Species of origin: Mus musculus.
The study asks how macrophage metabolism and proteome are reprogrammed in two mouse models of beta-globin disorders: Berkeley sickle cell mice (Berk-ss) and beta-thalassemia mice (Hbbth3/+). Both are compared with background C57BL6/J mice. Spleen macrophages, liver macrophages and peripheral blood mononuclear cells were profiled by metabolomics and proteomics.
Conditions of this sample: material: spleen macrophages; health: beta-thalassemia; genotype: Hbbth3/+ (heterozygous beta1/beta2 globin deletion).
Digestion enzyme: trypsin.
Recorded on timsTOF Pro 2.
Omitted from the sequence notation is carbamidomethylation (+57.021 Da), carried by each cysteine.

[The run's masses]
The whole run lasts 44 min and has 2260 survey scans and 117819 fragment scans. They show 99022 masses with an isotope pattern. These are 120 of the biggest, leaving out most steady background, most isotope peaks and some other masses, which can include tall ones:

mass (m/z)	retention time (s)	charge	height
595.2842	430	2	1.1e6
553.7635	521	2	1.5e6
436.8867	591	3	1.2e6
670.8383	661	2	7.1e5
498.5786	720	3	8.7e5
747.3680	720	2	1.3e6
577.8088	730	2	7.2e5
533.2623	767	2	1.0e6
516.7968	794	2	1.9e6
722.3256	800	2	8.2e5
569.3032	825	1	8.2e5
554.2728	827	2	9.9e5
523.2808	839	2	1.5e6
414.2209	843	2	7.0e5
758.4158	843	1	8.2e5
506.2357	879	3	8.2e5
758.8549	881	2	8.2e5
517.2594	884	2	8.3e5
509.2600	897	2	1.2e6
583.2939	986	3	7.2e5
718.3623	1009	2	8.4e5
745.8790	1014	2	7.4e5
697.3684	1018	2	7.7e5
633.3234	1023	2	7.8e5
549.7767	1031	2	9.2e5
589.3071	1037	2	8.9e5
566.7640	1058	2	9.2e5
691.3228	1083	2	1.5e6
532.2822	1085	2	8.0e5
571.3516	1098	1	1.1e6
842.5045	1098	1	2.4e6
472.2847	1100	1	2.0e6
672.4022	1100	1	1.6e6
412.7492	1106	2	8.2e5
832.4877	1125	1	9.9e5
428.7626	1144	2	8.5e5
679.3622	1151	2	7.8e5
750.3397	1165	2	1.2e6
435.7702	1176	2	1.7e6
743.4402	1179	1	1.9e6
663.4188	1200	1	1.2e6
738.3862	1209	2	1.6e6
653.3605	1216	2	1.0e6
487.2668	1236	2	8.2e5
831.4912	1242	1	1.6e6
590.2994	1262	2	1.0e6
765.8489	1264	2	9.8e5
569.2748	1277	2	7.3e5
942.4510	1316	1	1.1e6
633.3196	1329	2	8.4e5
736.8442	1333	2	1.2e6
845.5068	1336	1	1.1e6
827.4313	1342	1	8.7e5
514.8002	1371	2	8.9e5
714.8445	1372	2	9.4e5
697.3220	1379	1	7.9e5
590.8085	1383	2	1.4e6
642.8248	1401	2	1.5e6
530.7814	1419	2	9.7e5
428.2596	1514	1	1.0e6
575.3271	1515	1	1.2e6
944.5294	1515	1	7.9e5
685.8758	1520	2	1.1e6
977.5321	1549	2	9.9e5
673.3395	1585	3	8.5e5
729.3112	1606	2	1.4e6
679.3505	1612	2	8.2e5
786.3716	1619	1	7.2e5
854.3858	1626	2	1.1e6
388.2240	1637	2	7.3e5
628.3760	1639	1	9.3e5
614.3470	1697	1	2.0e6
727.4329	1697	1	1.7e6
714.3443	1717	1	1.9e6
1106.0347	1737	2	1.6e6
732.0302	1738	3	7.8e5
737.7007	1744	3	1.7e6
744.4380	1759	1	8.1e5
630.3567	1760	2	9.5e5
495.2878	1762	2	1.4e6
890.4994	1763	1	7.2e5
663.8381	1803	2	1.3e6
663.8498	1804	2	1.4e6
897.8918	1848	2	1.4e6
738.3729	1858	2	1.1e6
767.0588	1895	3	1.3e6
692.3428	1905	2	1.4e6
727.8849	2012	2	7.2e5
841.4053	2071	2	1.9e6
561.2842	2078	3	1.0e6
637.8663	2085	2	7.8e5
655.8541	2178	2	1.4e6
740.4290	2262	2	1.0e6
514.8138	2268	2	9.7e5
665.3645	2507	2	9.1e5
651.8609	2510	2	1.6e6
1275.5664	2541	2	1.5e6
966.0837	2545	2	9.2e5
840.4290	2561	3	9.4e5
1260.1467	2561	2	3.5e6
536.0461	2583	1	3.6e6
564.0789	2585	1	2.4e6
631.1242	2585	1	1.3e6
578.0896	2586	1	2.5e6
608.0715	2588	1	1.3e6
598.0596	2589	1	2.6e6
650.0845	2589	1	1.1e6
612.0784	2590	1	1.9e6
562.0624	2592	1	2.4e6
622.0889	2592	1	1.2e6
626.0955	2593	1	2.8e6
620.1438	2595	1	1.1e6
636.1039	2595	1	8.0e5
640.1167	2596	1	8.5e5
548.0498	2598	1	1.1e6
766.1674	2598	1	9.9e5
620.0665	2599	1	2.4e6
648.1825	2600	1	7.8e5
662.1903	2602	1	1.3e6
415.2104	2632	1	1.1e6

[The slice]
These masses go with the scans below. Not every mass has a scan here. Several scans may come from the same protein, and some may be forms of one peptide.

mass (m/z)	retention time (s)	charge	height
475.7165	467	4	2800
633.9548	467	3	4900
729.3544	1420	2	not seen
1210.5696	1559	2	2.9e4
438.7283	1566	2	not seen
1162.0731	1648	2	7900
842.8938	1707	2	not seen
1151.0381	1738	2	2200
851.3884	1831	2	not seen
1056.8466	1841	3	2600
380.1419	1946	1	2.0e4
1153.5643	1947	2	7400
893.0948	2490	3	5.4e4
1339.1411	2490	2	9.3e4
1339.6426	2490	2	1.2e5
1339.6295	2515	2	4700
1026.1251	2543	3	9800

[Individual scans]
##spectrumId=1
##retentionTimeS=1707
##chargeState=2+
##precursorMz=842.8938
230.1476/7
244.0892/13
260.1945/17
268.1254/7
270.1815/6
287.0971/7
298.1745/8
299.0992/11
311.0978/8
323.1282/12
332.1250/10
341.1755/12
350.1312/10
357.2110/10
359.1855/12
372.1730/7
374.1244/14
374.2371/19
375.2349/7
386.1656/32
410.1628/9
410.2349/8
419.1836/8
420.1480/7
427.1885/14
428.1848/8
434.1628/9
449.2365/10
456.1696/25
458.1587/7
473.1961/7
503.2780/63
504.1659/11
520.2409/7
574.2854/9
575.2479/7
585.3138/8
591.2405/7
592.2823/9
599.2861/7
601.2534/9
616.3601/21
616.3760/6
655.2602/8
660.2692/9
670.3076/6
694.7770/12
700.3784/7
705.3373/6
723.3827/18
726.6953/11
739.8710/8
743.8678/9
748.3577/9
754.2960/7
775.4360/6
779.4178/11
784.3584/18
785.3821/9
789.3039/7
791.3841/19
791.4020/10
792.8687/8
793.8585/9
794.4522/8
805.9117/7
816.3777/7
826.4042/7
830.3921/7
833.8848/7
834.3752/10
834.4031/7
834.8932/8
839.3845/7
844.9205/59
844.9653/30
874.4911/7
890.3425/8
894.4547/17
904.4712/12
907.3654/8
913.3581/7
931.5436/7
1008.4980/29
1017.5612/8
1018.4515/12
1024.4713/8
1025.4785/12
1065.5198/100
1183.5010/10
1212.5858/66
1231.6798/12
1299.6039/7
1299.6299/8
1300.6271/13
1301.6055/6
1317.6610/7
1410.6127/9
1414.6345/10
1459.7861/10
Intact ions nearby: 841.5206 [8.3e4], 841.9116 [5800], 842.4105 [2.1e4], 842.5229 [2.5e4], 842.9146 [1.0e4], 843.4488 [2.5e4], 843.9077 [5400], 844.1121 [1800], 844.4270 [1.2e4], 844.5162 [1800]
Candidate: VGNDSFGNDYIENLK
Confidence: 99%
Assigned peaks:
260.1945  y2
287.0971  int(GND)
332.1250  int(DSF-H2O)
350.1312  int(DSF)
357.2110  y3-NH3
374.2371  y3
386.1656  b4
434.1628  int(FGND)
456.1696  b5-NH3
473.1961  b5
503.2780  y4
520.2409  int(YIEN)
616.3601  y5
660.2692  b7-NH3
779.4178  y6
784.3584  y14-H2O++
833.8848  prec-H2O++
834.3752  prec-NH3++
894.4547  y7
1008.4980  y8
1065.5198  y9
1212.5858  y10
1299.6299  y11
1300.6271  y11 13C
1414.6345  y12

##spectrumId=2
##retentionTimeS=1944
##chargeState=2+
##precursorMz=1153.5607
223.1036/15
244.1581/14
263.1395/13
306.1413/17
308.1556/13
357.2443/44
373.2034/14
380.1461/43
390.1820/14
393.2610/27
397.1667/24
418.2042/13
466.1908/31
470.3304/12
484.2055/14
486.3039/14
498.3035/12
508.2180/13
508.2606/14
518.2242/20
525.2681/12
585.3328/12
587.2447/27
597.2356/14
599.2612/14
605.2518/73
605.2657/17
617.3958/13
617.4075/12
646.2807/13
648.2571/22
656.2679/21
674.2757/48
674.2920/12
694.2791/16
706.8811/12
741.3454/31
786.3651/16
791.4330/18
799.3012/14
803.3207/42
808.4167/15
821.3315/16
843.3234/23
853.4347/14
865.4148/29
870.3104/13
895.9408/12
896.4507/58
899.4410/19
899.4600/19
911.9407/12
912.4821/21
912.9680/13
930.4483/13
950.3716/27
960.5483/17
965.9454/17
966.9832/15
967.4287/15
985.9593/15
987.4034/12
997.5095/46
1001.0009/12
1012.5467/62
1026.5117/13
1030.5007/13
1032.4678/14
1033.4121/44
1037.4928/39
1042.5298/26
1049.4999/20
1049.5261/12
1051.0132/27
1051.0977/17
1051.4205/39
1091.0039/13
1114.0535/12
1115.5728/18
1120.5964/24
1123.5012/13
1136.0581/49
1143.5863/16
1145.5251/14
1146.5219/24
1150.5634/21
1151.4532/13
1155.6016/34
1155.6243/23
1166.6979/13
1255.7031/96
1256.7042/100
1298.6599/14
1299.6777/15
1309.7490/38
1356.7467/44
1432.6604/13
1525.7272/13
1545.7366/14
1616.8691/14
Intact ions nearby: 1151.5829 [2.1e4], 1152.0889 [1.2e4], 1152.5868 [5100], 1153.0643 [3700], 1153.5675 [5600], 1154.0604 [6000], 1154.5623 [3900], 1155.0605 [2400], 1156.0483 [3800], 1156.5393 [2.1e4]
Candidate: (-17.03)-QPPPDSSEETPPTTQNFIIPK
Confidence: 99%
Assigned peaks:
306.1413  b3
357.2443  y3
470.3304  y4
484.2055  int(PPDSS)
518.2242  b5
525.2681  int(PPTTQ)
587.2447  b6-H2O
605.2518  b6
617.4075  y5
674.2757  b7-H2O
803.3207  b8-H2O
821.3315  b8
950.3716  b9
960.5483  y8
1001.0009  y18++
1033.4121  b10-H2O
1049.5261  y19++
1051.4205  b10
1255.7031  y11
1256.7042  y11 13C
1356.7467  y12

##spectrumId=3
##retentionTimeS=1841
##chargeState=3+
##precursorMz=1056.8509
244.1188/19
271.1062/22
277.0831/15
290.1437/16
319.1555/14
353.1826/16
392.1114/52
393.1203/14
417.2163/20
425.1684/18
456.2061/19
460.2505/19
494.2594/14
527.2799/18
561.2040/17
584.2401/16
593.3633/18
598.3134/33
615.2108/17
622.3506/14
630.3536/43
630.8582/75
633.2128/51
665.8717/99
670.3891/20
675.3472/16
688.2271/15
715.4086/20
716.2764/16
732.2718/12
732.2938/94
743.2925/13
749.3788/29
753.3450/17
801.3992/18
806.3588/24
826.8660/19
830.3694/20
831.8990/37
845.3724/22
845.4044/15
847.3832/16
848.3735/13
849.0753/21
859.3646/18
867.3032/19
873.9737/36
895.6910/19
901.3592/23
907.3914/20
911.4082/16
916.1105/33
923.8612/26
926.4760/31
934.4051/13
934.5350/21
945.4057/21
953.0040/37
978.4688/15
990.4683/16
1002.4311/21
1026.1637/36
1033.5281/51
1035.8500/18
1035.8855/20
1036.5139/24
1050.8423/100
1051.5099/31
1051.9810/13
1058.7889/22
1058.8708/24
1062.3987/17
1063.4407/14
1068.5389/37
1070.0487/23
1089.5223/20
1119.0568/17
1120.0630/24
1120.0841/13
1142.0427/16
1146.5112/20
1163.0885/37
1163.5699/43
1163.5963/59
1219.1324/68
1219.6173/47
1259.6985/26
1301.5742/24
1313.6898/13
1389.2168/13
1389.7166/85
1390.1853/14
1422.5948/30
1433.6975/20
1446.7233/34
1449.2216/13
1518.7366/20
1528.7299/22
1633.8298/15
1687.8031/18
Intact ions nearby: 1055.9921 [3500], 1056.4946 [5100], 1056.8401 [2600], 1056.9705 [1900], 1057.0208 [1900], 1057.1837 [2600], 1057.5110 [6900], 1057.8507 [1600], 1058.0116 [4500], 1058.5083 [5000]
Candidate: M(+15.99)EDPGSVLSTACGTPGYVAPEVLAQKPYSK
Confidence: 99%
Assigned peaks:
277.0831  b2
392.1114  b3
425.1684  b4-CH4SO
494.2594  y4
615.2108  b6-H2O
622.3506  y5
630.3536  y11++
633.2128  b6
665.8717  y12++
715.4086  y13++
732.2938  b7
845.3724  b8
873.9737  y16++
926.4760  y27+++
934.5350  y8
953.0040  y18++
1050.8423  prec-H2O+++
1068.5389  y20++
1119.0568  y21++
1219.1324  y23++
1259.6985  y11
1313.6898  y12-NH3
1389.2168  y27++
1422.5948  b14
1446.7233  y28++

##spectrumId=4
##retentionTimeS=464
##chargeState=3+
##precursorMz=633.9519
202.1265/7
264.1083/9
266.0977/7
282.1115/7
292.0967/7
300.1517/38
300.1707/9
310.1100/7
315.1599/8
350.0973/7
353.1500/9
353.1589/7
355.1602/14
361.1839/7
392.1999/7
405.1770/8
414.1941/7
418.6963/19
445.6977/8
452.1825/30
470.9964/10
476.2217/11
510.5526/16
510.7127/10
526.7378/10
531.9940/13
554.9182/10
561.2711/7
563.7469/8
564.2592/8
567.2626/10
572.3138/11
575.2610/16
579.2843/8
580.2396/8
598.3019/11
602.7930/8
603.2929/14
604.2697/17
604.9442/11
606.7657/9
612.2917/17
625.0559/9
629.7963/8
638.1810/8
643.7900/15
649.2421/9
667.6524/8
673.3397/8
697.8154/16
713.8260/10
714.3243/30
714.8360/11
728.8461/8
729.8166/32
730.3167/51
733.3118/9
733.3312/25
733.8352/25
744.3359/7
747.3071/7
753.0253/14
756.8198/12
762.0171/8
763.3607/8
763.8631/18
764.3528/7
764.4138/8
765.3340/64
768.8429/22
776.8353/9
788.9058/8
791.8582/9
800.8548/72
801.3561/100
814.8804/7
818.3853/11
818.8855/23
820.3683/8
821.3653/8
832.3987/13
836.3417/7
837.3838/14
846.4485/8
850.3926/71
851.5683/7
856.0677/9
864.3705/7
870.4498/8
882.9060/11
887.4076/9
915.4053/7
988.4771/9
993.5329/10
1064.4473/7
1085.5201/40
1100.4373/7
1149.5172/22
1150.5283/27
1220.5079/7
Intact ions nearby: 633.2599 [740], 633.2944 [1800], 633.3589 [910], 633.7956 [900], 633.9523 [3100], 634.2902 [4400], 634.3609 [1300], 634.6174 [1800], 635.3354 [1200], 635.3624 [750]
Candidate: AEVAAGDHPTDAEM(+15.99)KGER
Confidence: 99%
Assigned peaks:
300.1517  b3
361.1839  y3
405.1770  int(EM(+15.99)K)
418.6963  y7++
476.2217  y8++
526.7378  y9++
567.2626  y16+++
572.3138  y5-CH4SO
575.2610  y10++
643.7900  y11++
697.8154  y13-CH4SO++
729.8166  y13++
730.3167  y13++ 13C
733.3312  b8-H2O
756.8198  y14-NH3++
765.3340  y14++
791.8582  y15-H2O++
800.8548  y15++
801.3561  y15++ 13C
818.3853  y7-H2O
850.3926  y16++
1064.4473  b11
1085.5201  y10-CH4SO
1149.5172  y10
1150.5283  y10 13C

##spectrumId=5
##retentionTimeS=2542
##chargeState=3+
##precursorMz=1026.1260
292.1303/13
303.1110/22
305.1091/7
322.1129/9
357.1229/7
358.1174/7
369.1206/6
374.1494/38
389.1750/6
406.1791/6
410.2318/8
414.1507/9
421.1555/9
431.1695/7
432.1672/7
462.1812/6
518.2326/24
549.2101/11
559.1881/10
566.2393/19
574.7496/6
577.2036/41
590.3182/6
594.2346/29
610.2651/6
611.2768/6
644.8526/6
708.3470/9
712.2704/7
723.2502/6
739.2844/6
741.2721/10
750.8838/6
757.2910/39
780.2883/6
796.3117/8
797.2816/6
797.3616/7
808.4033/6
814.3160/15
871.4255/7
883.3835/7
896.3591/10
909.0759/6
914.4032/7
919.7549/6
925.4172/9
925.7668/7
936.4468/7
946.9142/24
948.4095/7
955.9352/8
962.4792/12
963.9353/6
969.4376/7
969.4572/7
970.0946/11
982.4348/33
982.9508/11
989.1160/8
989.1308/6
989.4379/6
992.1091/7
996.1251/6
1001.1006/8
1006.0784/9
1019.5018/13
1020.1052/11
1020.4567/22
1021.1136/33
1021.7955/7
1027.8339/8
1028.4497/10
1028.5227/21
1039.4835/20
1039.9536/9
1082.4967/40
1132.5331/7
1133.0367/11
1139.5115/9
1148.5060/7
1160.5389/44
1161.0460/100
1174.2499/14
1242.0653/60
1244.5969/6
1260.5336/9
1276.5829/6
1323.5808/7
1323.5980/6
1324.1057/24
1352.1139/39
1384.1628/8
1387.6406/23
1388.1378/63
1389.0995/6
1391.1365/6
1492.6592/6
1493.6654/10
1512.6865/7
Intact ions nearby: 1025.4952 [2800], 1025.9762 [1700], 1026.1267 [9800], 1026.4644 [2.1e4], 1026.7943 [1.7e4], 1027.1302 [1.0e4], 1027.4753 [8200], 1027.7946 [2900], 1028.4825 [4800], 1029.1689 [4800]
Candidate: NGMAGYYGVSLADWVCLAQHESNYNTR
Confidence: 99%
Assigned peaks:
292.1303  int(AGY)
303.1110  b3
357.1229  b4-NH3
374.1494  b4
414.1507  b5-NH3
431.1695  b5
566.2393  y9-NH3++
574.7496  y9++
577.2036  b6-NH3
594.2346  b6
610.2651  y10++
739.2844  b7-H2O
757.2910  b7
796.3117  b8-H2O
797.2816  b8-NH3
814.3160  b8
883.3835  y7
896.3591  b9-NH3
925.4172  y24+++
946.9142  y15++
982.4348  y16++
1020.1052  prec-H2O+++
1020.4567  y8
1082.4967  y18++
1148.5060  y9
1160.5389  y20++
1161.0460  y20++ 13C
1242.0653  y21++
1323.5980  y22++
1352.1139  y23++
1387.6406  y24++
1388.1378  y24++ 13C
1492.6592  y12
1493.6654  y12 13C

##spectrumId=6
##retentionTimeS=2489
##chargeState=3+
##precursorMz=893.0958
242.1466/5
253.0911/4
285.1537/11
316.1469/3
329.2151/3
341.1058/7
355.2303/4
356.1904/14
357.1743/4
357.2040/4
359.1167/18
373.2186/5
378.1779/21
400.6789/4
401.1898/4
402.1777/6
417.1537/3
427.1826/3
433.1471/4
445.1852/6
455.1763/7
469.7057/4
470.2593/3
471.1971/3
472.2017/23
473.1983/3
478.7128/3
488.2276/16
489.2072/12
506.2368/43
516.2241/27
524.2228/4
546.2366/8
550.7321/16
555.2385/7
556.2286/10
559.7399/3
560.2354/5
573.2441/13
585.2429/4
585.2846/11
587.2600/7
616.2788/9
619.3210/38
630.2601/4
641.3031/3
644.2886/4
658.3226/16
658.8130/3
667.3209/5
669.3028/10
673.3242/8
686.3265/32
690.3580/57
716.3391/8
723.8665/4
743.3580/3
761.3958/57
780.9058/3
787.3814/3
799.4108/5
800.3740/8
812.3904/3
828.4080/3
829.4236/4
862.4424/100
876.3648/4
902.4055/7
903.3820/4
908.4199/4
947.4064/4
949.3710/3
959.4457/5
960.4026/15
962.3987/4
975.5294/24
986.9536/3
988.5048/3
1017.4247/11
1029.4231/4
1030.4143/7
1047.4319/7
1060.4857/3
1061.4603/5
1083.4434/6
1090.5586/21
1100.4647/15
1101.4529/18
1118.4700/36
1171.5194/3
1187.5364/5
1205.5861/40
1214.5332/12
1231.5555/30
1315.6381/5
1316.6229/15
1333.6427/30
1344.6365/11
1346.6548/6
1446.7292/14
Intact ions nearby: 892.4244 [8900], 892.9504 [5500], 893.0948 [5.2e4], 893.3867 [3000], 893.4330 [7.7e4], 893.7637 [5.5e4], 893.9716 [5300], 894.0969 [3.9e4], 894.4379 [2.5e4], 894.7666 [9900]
Candidate: AVNACGINCSALLQDDITAAIQCAK
Confidence: 99%
Assigned peaks:
285.1537  b3
355.2303  int(LLQ)
356.1904  b4
357.1743  int(LQD)
359.1167  int(QDD)
378.1779  y3
402.1777  int(IQC)
433.1471  int(NCSA)
445.1852  int(VNAC)
470.2593  int(LLQD)
472.2017  int(LQDD)
488.2276  y4-H2O
489.2072  y4-NH3
506.2368  y4
516.2241  b5
555.2385  b6-H2O
573.2441  b6
619.3210  y5
658.3226  y12-H2O++
658.8130  y12-NH3++
667.3209  y12++
669.3028  b7-NH3
673.3242  y6-NH3
686.3265  b7
690.3580  y6
723.8665  y13++
761.3958  y7
800.3740  b8
862.4424  y8
960.4026  b9
975.5294  y9
1029.4231  b10-H2O
1030.4143  b10-NH3
1047.4319  b10
1090.5586  y10
1100.4647  b11-H2O
1101.4529  b11-NH3
1118.4700  b11
1205.5861  y11
1214.5332  b12-NH3
1231.5555  b12
1315.6381  y12-H2O
1316.6229  y12-NH3
1333.6427  y12
1344.6365  b13
1446.7292  y13

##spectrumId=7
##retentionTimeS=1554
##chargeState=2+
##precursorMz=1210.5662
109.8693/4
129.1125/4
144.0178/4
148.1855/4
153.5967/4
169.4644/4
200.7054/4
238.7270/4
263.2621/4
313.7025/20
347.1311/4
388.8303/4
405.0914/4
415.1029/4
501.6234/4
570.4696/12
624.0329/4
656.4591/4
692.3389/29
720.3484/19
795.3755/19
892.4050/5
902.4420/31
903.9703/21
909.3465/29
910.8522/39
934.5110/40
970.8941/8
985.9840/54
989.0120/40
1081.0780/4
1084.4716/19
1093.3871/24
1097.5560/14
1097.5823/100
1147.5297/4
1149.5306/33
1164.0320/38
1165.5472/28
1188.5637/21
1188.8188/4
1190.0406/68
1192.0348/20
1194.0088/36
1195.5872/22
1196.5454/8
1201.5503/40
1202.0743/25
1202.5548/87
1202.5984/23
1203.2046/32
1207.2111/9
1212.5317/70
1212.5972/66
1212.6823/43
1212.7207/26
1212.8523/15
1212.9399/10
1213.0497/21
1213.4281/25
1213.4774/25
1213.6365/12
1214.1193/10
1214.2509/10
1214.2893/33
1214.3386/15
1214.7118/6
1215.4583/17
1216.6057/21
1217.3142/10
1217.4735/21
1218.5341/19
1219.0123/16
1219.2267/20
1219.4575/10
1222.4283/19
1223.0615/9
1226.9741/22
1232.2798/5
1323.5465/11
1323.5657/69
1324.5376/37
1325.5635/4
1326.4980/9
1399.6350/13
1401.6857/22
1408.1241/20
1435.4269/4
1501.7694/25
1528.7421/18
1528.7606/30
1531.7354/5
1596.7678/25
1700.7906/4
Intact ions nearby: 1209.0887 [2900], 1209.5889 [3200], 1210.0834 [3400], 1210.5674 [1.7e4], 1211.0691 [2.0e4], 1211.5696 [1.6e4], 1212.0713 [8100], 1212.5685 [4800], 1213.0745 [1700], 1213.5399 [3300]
Candidate: ATNYNRGDQSTDYGIFQINSR
Confidence: 90%
Assigned peaks:
129.1125  imm R
692.3389  y12-NH3++
720.3484  b6
892.4050  b8
934.5110  y8
985.9840  y17++
1097.5823  y9
1195.5872  y10-NH3
1201.5503  prec-H2O++
1202.0743  prec-NH3++
1212.5972  y10
1323.5465  b12
1528.7421  y13
1700.7906  y15

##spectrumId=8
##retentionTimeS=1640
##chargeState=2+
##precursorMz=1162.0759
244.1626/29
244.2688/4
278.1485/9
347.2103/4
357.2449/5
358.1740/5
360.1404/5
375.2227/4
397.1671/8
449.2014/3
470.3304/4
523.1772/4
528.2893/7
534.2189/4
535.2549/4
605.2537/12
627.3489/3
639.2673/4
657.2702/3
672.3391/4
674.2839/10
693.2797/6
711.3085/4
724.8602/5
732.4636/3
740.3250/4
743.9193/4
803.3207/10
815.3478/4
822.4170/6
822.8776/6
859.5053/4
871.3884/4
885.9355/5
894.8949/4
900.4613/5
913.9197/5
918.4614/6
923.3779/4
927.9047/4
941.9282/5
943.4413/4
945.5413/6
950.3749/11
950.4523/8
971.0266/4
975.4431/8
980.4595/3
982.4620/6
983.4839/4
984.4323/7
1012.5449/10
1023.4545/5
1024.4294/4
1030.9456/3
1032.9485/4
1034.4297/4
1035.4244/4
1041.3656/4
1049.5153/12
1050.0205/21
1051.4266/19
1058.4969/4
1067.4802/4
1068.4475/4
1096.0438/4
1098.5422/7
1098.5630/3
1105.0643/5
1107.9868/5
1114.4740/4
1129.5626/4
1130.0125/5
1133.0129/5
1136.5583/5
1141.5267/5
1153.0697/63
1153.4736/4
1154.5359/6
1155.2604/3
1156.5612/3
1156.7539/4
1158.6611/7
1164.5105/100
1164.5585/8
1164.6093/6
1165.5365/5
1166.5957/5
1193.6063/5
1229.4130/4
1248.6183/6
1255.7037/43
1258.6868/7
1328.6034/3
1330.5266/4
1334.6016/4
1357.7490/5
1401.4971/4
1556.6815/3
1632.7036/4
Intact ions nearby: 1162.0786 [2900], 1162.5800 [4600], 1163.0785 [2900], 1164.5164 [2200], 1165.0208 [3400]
Relative to scan 2, the neutral mass is about 17.03 Da heavier. Shared peaks include scan 2's y3, y4, y11 and y19++. Moved by the same mass: that scan's b5 to 535.2549, b10 to 1068.4475.
Candidate: QPPPDSSEETPPTTQNFIIPK
Confidence: 90%
Assigned peaks:
244.1626  y2
357.2449  y3
360.1404  int(EET)
470.3304  y4
535.2549  b5
605.2537  b6-NH3
859.5053  y7
885.9355  y16-H2O++
950.3749  b9-NH3
1049.5153  y19++
1050.0205  y19++ 13C
1051.4266  b10-NH3
1068.4475  b10
1153.0697  prec-H2O++
1158.6611  y10
1255.7037  y11

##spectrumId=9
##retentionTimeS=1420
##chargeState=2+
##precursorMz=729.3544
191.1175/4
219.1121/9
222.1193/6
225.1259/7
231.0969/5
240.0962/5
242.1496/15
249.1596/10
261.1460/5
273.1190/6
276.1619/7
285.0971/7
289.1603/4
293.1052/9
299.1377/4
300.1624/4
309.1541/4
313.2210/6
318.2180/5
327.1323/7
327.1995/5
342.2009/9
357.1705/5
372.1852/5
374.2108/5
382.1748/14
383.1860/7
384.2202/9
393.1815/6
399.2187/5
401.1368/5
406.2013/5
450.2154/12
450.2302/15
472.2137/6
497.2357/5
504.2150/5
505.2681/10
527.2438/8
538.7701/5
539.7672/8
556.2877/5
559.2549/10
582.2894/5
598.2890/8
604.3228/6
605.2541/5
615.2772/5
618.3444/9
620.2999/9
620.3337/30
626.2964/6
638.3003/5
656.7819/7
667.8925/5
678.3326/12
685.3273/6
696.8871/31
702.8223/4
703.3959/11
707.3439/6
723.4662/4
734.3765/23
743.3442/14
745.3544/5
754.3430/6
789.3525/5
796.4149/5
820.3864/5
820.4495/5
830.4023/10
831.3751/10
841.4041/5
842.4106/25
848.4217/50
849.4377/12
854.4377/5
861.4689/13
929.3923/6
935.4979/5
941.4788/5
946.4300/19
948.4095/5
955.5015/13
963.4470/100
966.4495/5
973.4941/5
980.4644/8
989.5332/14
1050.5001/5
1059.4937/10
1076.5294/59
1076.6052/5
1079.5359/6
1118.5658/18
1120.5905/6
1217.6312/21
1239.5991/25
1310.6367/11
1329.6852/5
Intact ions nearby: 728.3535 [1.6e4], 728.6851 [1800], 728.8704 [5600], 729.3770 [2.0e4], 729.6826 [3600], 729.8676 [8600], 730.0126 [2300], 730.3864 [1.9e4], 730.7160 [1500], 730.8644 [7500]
Candidate: FAYLN(+0.98)NNGISSTR
Confidence: 95%
Assigned peaks:
191.1175  a2
219.1121  b2
372.1852  int(NGIS)
382.1748  b3
450.2302  y4
538.7701  y10++
620.2999  y11++
620.3337  y6
734.3765  y7
830.4023  y8-H2O
848.4217  y8
963.4470  y9
1059.4937  y10-NH3
1076.5294  y10
1239.5991  y11
1310.6367  y12

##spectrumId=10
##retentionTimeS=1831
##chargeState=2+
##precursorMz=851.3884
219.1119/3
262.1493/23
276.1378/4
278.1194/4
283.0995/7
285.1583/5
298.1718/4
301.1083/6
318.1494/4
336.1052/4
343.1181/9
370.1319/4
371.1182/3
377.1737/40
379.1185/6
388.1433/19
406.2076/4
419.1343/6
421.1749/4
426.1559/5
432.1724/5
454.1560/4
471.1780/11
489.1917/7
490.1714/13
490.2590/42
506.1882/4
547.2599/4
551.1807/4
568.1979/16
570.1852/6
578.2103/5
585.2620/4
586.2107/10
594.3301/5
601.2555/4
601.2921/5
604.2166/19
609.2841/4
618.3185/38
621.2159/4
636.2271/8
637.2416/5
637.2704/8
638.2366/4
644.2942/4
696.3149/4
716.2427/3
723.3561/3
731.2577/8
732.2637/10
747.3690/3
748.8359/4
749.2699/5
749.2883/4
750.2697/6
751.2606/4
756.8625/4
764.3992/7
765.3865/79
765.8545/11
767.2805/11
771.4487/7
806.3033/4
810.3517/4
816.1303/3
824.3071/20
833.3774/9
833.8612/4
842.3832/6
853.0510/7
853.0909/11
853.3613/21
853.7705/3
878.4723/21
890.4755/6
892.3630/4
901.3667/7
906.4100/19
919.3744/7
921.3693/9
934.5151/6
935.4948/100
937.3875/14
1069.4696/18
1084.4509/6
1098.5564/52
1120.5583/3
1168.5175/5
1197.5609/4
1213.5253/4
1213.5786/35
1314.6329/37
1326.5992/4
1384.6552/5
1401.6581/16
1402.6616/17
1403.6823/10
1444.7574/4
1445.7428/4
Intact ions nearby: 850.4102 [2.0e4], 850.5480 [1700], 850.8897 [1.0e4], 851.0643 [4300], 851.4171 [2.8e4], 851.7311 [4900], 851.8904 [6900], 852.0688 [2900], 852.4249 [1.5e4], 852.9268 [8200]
Candidate: GDQSTDYGIFQIN(+0.98)SR
Confidence: 99%
Assigned peaks:
262.1493  y2
283.0995  b3-H2O
301.1083  b3
370.1319  b4-H2O
371.1182  b4-NH3
377.1737  y3
388.1433  b4
432.1724  int(DQST)
471.1780  b5-H2O
489.1917  b5
490.2590  y4
586.2107  b6-H2O
601.2921  y5-NH3
604.2166  b6
618.3185  y5
747.3690  y6-H2O
749.2699  b7-H2O
765.3865  y6
767.2805  b7
824.3071  b8
842.3832  prec-H2O++
878.4723  y7
919.3744  b9-H2O
935.4948  y8
937.3875  b9
1084.4509  b10
1098.5564  y9
1213.5786  y10
1314.6329  y11
1401.6581  y12
1402.6616  y12 13C

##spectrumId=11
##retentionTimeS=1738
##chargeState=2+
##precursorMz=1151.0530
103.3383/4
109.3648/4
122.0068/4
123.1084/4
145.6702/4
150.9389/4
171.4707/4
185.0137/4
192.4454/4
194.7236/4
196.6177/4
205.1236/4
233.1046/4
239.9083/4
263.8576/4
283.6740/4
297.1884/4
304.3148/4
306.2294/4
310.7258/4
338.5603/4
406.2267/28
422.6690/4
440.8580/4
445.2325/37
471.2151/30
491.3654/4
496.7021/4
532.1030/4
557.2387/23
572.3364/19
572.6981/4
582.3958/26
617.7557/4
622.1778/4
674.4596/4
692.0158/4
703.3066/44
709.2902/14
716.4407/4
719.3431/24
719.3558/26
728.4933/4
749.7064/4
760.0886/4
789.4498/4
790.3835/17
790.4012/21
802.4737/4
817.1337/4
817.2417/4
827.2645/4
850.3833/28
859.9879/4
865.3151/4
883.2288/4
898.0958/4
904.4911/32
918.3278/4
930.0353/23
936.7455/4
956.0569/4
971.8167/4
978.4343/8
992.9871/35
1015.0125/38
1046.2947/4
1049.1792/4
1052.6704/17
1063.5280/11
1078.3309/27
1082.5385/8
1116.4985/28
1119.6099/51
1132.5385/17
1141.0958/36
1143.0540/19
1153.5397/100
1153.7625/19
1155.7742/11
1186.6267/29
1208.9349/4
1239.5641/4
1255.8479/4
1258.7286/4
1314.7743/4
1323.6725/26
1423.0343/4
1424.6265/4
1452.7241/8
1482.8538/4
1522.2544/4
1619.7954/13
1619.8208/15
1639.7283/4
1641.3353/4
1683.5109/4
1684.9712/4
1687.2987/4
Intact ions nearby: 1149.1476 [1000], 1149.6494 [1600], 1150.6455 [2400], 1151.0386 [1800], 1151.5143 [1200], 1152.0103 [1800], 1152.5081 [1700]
Candidate: FTCEQALQHPWIAGDTALDK
Confidence: 90%
Assigned peaks:
719.3558  y7
790.4012  y8
850.3833  b7
978.4343  b8
1186.6267  y11
1323.6725  y12

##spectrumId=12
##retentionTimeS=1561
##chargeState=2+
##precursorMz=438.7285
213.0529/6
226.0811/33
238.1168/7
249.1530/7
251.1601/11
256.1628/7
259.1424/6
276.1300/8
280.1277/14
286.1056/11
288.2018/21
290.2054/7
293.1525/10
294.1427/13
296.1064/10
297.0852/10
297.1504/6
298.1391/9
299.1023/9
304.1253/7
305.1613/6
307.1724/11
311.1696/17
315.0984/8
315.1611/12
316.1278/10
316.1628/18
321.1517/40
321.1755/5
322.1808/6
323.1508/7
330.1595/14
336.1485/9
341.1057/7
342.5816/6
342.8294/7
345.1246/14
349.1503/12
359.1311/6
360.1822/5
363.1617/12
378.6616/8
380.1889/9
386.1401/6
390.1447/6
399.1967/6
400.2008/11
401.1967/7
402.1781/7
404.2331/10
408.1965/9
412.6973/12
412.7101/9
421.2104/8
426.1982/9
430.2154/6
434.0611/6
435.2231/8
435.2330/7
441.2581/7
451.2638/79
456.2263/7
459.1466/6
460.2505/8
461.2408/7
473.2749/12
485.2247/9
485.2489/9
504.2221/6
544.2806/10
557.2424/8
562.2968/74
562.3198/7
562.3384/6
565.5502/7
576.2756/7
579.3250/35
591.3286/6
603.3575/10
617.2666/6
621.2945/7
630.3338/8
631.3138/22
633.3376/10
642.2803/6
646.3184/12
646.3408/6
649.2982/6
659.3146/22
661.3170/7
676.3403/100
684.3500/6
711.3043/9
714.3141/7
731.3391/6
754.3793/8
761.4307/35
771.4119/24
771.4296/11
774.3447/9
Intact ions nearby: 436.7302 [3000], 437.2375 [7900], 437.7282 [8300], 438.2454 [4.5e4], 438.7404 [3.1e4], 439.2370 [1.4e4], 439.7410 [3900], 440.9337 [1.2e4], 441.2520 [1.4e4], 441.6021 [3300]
Candidate: DLS(-18.01)QYIR
Confidence: 90%
Assigned peaks:
280.1277  b3-H2O
288.2018  y2
298.1391  b3
311.1696  int(LS(-18.01)Q)
316.1628  y5-NH3++
426.1982  b4
430.2154  prec-NH3++
451.2638  y3
562.2968  y4-NH3
579.3250  y4
630.3338  y5-H2O
631.3138  y5-NH3
761.4307  y6

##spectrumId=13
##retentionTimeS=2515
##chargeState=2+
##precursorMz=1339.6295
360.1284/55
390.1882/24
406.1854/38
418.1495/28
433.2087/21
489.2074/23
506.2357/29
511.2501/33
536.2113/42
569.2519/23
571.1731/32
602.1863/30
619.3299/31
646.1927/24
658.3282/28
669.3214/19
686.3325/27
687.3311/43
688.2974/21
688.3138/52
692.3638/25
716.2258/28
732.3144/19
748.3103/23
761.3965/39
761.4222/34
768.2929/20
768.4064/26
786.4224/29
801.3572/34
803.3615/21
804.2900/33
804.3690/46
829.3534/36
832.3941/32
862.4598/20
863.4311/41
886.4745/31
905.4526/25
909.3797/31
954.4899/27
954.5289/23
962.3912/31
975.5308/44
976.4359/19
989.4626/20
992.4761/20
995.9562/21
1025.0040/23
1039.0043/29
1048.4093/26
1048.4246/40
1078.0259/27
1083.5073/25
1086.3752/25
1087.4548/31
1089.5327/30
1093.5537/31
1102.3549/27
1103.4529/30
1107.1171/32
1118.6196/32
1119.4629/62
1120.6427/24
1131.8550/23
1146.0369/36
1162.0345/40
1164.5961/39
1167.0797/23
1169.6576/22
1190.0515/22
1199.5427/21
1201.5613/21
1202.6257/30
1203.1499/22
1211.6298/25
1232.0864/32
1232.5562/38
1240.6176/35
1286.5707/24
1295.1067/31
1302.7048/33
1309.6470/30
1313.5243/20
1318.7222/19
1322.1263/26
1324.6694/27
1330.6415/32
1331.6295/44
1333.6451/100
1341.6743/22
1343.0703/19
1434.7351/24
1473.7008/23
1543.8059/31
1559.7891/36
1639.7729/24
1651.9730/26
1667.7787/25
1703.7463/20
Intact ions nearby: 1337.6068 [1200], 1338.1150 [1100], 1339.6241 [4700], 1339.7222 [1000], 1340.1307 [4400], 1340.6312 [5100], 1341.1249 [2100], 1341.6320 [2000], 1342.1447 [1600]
Against scan 6, this peptide measures about 0.98 Da heavier. Recurring here: that scan's b7, y4, y5, y7, y8, y9 and y12. Shifted by that mass: that scan's b8 to 801.3572, b10 to 1048.4246, b11 to 1119.4629, b12 to 1232.5562.
Candidate: AVNACGIN(+0.98)CSALLQDDITAAIQCAK
Confidence: 95%
Assigned peaks:
489.2074  y4-NH3
506.2357  y4
619.3299  y5
658.3282  y12-H2O++
686.3325  b7
761.3965  y7
801.3572  b8
862.4598  y8
975.5308  y9
1048.4246  b10
1119.4629  b11
1162.0345  y21++
1232.5562  b12
1295.1067  y24-H2O++
1330.6415  prec-H2O++
1333.6451  y12
1473.7008  b14
1559.7891  y14
1703.7463  b16

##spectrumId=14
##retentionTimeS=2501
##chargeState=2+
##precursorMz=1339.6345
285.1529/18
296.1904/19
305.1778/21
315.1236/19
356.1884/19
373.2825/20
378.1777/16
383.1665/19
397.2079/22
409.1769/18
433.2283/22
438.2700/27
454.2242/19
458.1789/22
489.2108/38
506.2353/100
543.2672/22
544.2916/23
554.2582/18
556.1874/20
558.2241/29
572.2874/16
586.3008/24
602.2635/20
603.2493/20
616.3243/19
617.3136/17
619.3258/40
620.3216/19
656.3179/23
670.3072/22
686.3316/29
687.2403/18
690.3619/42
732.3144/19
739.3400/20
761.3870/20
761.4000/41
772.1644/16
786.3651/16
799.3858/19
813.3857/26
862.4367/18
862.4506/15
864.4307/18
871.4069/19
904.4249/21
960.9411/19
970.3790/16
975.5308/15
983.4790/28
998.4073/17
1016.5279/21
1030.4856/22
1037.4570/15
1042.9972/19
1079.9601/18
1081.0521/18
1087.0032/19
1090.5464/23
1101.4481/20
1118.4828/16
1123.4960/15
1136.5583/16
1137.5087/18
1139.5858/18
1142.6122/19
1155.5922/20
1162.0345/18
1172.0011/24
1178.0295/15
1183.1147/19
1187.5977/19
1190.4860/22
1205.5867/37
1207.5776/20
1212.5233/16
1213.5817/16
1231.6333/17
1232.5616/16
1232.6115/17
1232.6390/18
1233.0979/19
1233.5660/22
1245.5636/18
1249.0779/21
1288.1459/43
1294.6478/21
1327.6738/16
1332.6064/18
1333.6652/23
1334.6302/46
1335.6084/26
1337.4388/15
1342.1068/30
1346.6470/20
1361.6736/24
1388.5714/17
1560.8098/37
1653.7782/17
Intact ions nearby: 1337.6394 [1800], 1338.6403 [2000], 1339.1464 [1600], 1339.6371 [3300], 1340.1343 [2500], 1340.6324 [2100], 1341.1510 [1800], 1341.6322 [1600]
The same precursor as scan 13 and at about the same time. A modification may sit on another residue here, which would move the fragments between the two sites. The peaks in common include scan 13's b7, y4, y5, y7, y8, y9 and y21++.
Candidate: AVNACGINCSALLQ(+0.98)DDITAAIQCAK
Confidence: 95%
Assigned peaks:
285.1529  b3
356.1884  b4
378.1777  y3
489.2108  y4-NH3
506.2353  y4
619.3258  y5
686.3316  b7
690.3619  y6
761.4000  y7
862.4506  y8
975.5308  y9
1090.5464  y10
1101.4481  b11-NH3
1118.4828  b11
1162.0345  y21++
1205.5867  y11
1245.5636  y23-H2O++
1334.6302  y12
1560.8098  y14

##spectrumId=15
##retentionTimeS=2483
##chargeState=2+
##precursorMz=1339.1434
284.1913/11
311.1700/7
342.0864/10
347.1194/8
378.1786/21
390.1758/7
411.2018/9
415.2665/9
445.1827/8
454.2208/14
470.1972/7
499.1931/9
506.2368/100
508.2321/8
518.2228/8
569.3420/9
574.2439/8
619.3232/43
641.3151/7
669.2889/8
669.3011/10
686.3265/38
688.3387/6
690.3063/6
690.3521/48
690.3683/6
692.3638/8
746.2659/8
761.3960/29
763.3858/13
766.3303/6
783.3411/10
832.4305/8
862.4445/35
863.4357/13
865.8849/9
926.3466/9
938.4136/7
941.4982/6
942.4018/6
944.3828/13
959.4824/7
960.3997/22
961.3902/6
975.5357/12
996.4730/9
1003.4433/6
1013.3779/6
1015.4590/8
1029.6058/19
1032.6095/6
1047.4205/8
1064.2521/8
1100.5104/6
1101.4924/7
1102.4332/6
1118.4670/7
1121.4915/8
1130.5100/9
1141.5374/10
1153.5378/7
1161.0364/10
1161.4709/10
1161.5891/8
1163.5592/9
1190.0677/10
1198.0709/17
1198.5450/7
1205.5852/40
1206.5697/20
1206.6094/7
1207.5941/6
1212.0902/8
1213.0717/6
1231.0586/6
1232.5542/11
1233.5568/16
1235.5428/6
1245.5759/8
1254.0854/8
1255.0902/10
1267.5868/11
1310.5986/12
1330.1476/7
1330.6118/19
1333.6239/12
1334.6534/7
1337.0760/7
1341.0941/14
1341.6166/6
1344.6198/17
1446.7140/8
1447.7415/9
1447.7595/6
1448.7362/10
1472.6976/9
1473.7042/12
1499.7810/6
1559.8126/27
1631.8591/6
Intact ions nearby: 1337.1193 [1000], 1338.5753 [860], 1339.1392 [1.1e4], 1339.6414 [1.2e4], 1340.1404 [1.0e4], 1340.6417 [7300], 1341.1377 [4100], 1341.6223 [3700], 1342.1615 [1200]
Same neutral mass as scan 6, at another charge and at about the same time. Shared peaks include scan 6's y5, y6, y7, y8, y9, y11, y12 and y13.
Candidate: AVNACGINCSALLQDDITAAIQCAK
Confidence: 99%
Assigned peaks:
378.1786  y3
445.1827  int(VNAC)
499.1931  b5-NH3
506.2368  y4
619.3232  y5
669.3011  b7-NH3
686.3265  b7
690.3683  y6
761.3960  y7
783.3411  b8-NH3
862.4445  y8
942.4018  b9-H2O
960.3997  b9
975.5357  y9
996.4730  y18++
1047.4205  b10
1118.4670  b11
1205.5852  y11
1245.5759  y23-NH3++
1254.0854  y23++
1330.1476  prec-H2O++
1330.6118  prec-NH3++
1333.6239  y12
1344.6198  b13
1446.7140  y13
1472.6976  b14
1473.7042  b14 13C
1559.8126  y14

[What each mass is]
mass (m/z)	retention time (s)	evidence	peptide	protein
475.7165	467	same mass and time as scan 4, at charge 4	AEVAAGDHPTDAEM(+15.99)KGER	Fkbp4
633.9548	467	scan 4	AEVAAGDHPTDAEM(+15.99)KGER	Fkbp4
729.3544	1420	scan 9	FAYLN(+0.98)NNGISSTR	Clec2d
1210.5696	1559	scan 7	ATNYNRGDQSTDYGIFQINSR	Lyz2
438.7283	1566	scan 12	DLS(-18.01)QYIR	Lyz2 (or a close relative)
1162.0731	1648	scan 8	QPPPDSSEETPPTTQNFIIPK	Ptpa
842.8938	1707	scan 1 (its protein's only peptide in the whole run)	VGNDSFGNDYIENLK	Rbks (rests on one peptide)
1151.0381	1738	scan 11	FTCEQALQHPWIAGDTALDK	Camk1
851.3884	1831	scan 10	GDQSTDYGIFQIN(+0.98)SR	Lyz2
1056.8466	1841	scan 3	M(+15.99)EDPGSVLSTACGTPGYVAPEVLAQKPYSK	Camk1
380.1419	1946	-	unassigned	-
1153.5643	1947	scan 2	(-17.03)-QPPPDSSEETPPTTQNFIIPK	Ptpa
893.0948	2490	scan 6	AVNACGINCSALLQDDITAAIQCAK	Lyz2
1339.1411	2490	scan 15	AVNACGINCSALLQDDITAAIQCAK	Lyz2
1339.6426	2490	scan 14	AVNACGINCSALLQ(+0.98)DDITAAIQCAK	Lyz2
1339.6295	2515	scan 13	AVNACGIN(+0.98)CSALLQDDITAAIQCAK	Lyz2
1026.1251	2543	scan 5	NGMAGYYGVSLADWVCLAQHESNYNTR	Lyz2

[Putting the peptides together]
- Scans 3 and 11: 2 peptides of Calcium/calmodulin-dependent protein kinase type 1 (Camk1, Q91YS8). These scans cover residues 168-197 and 265-284 of its 374 residues.
- Scans 5, 6, 7, 10, 12, 13, 14 and 15: 5 peptides of Lysozyme C-2 (Lyz2, P08905). These scans cover residues 33-80, 91-115 and 138-144 of its 148 residues. 1 of the peptides could also come from a close relative.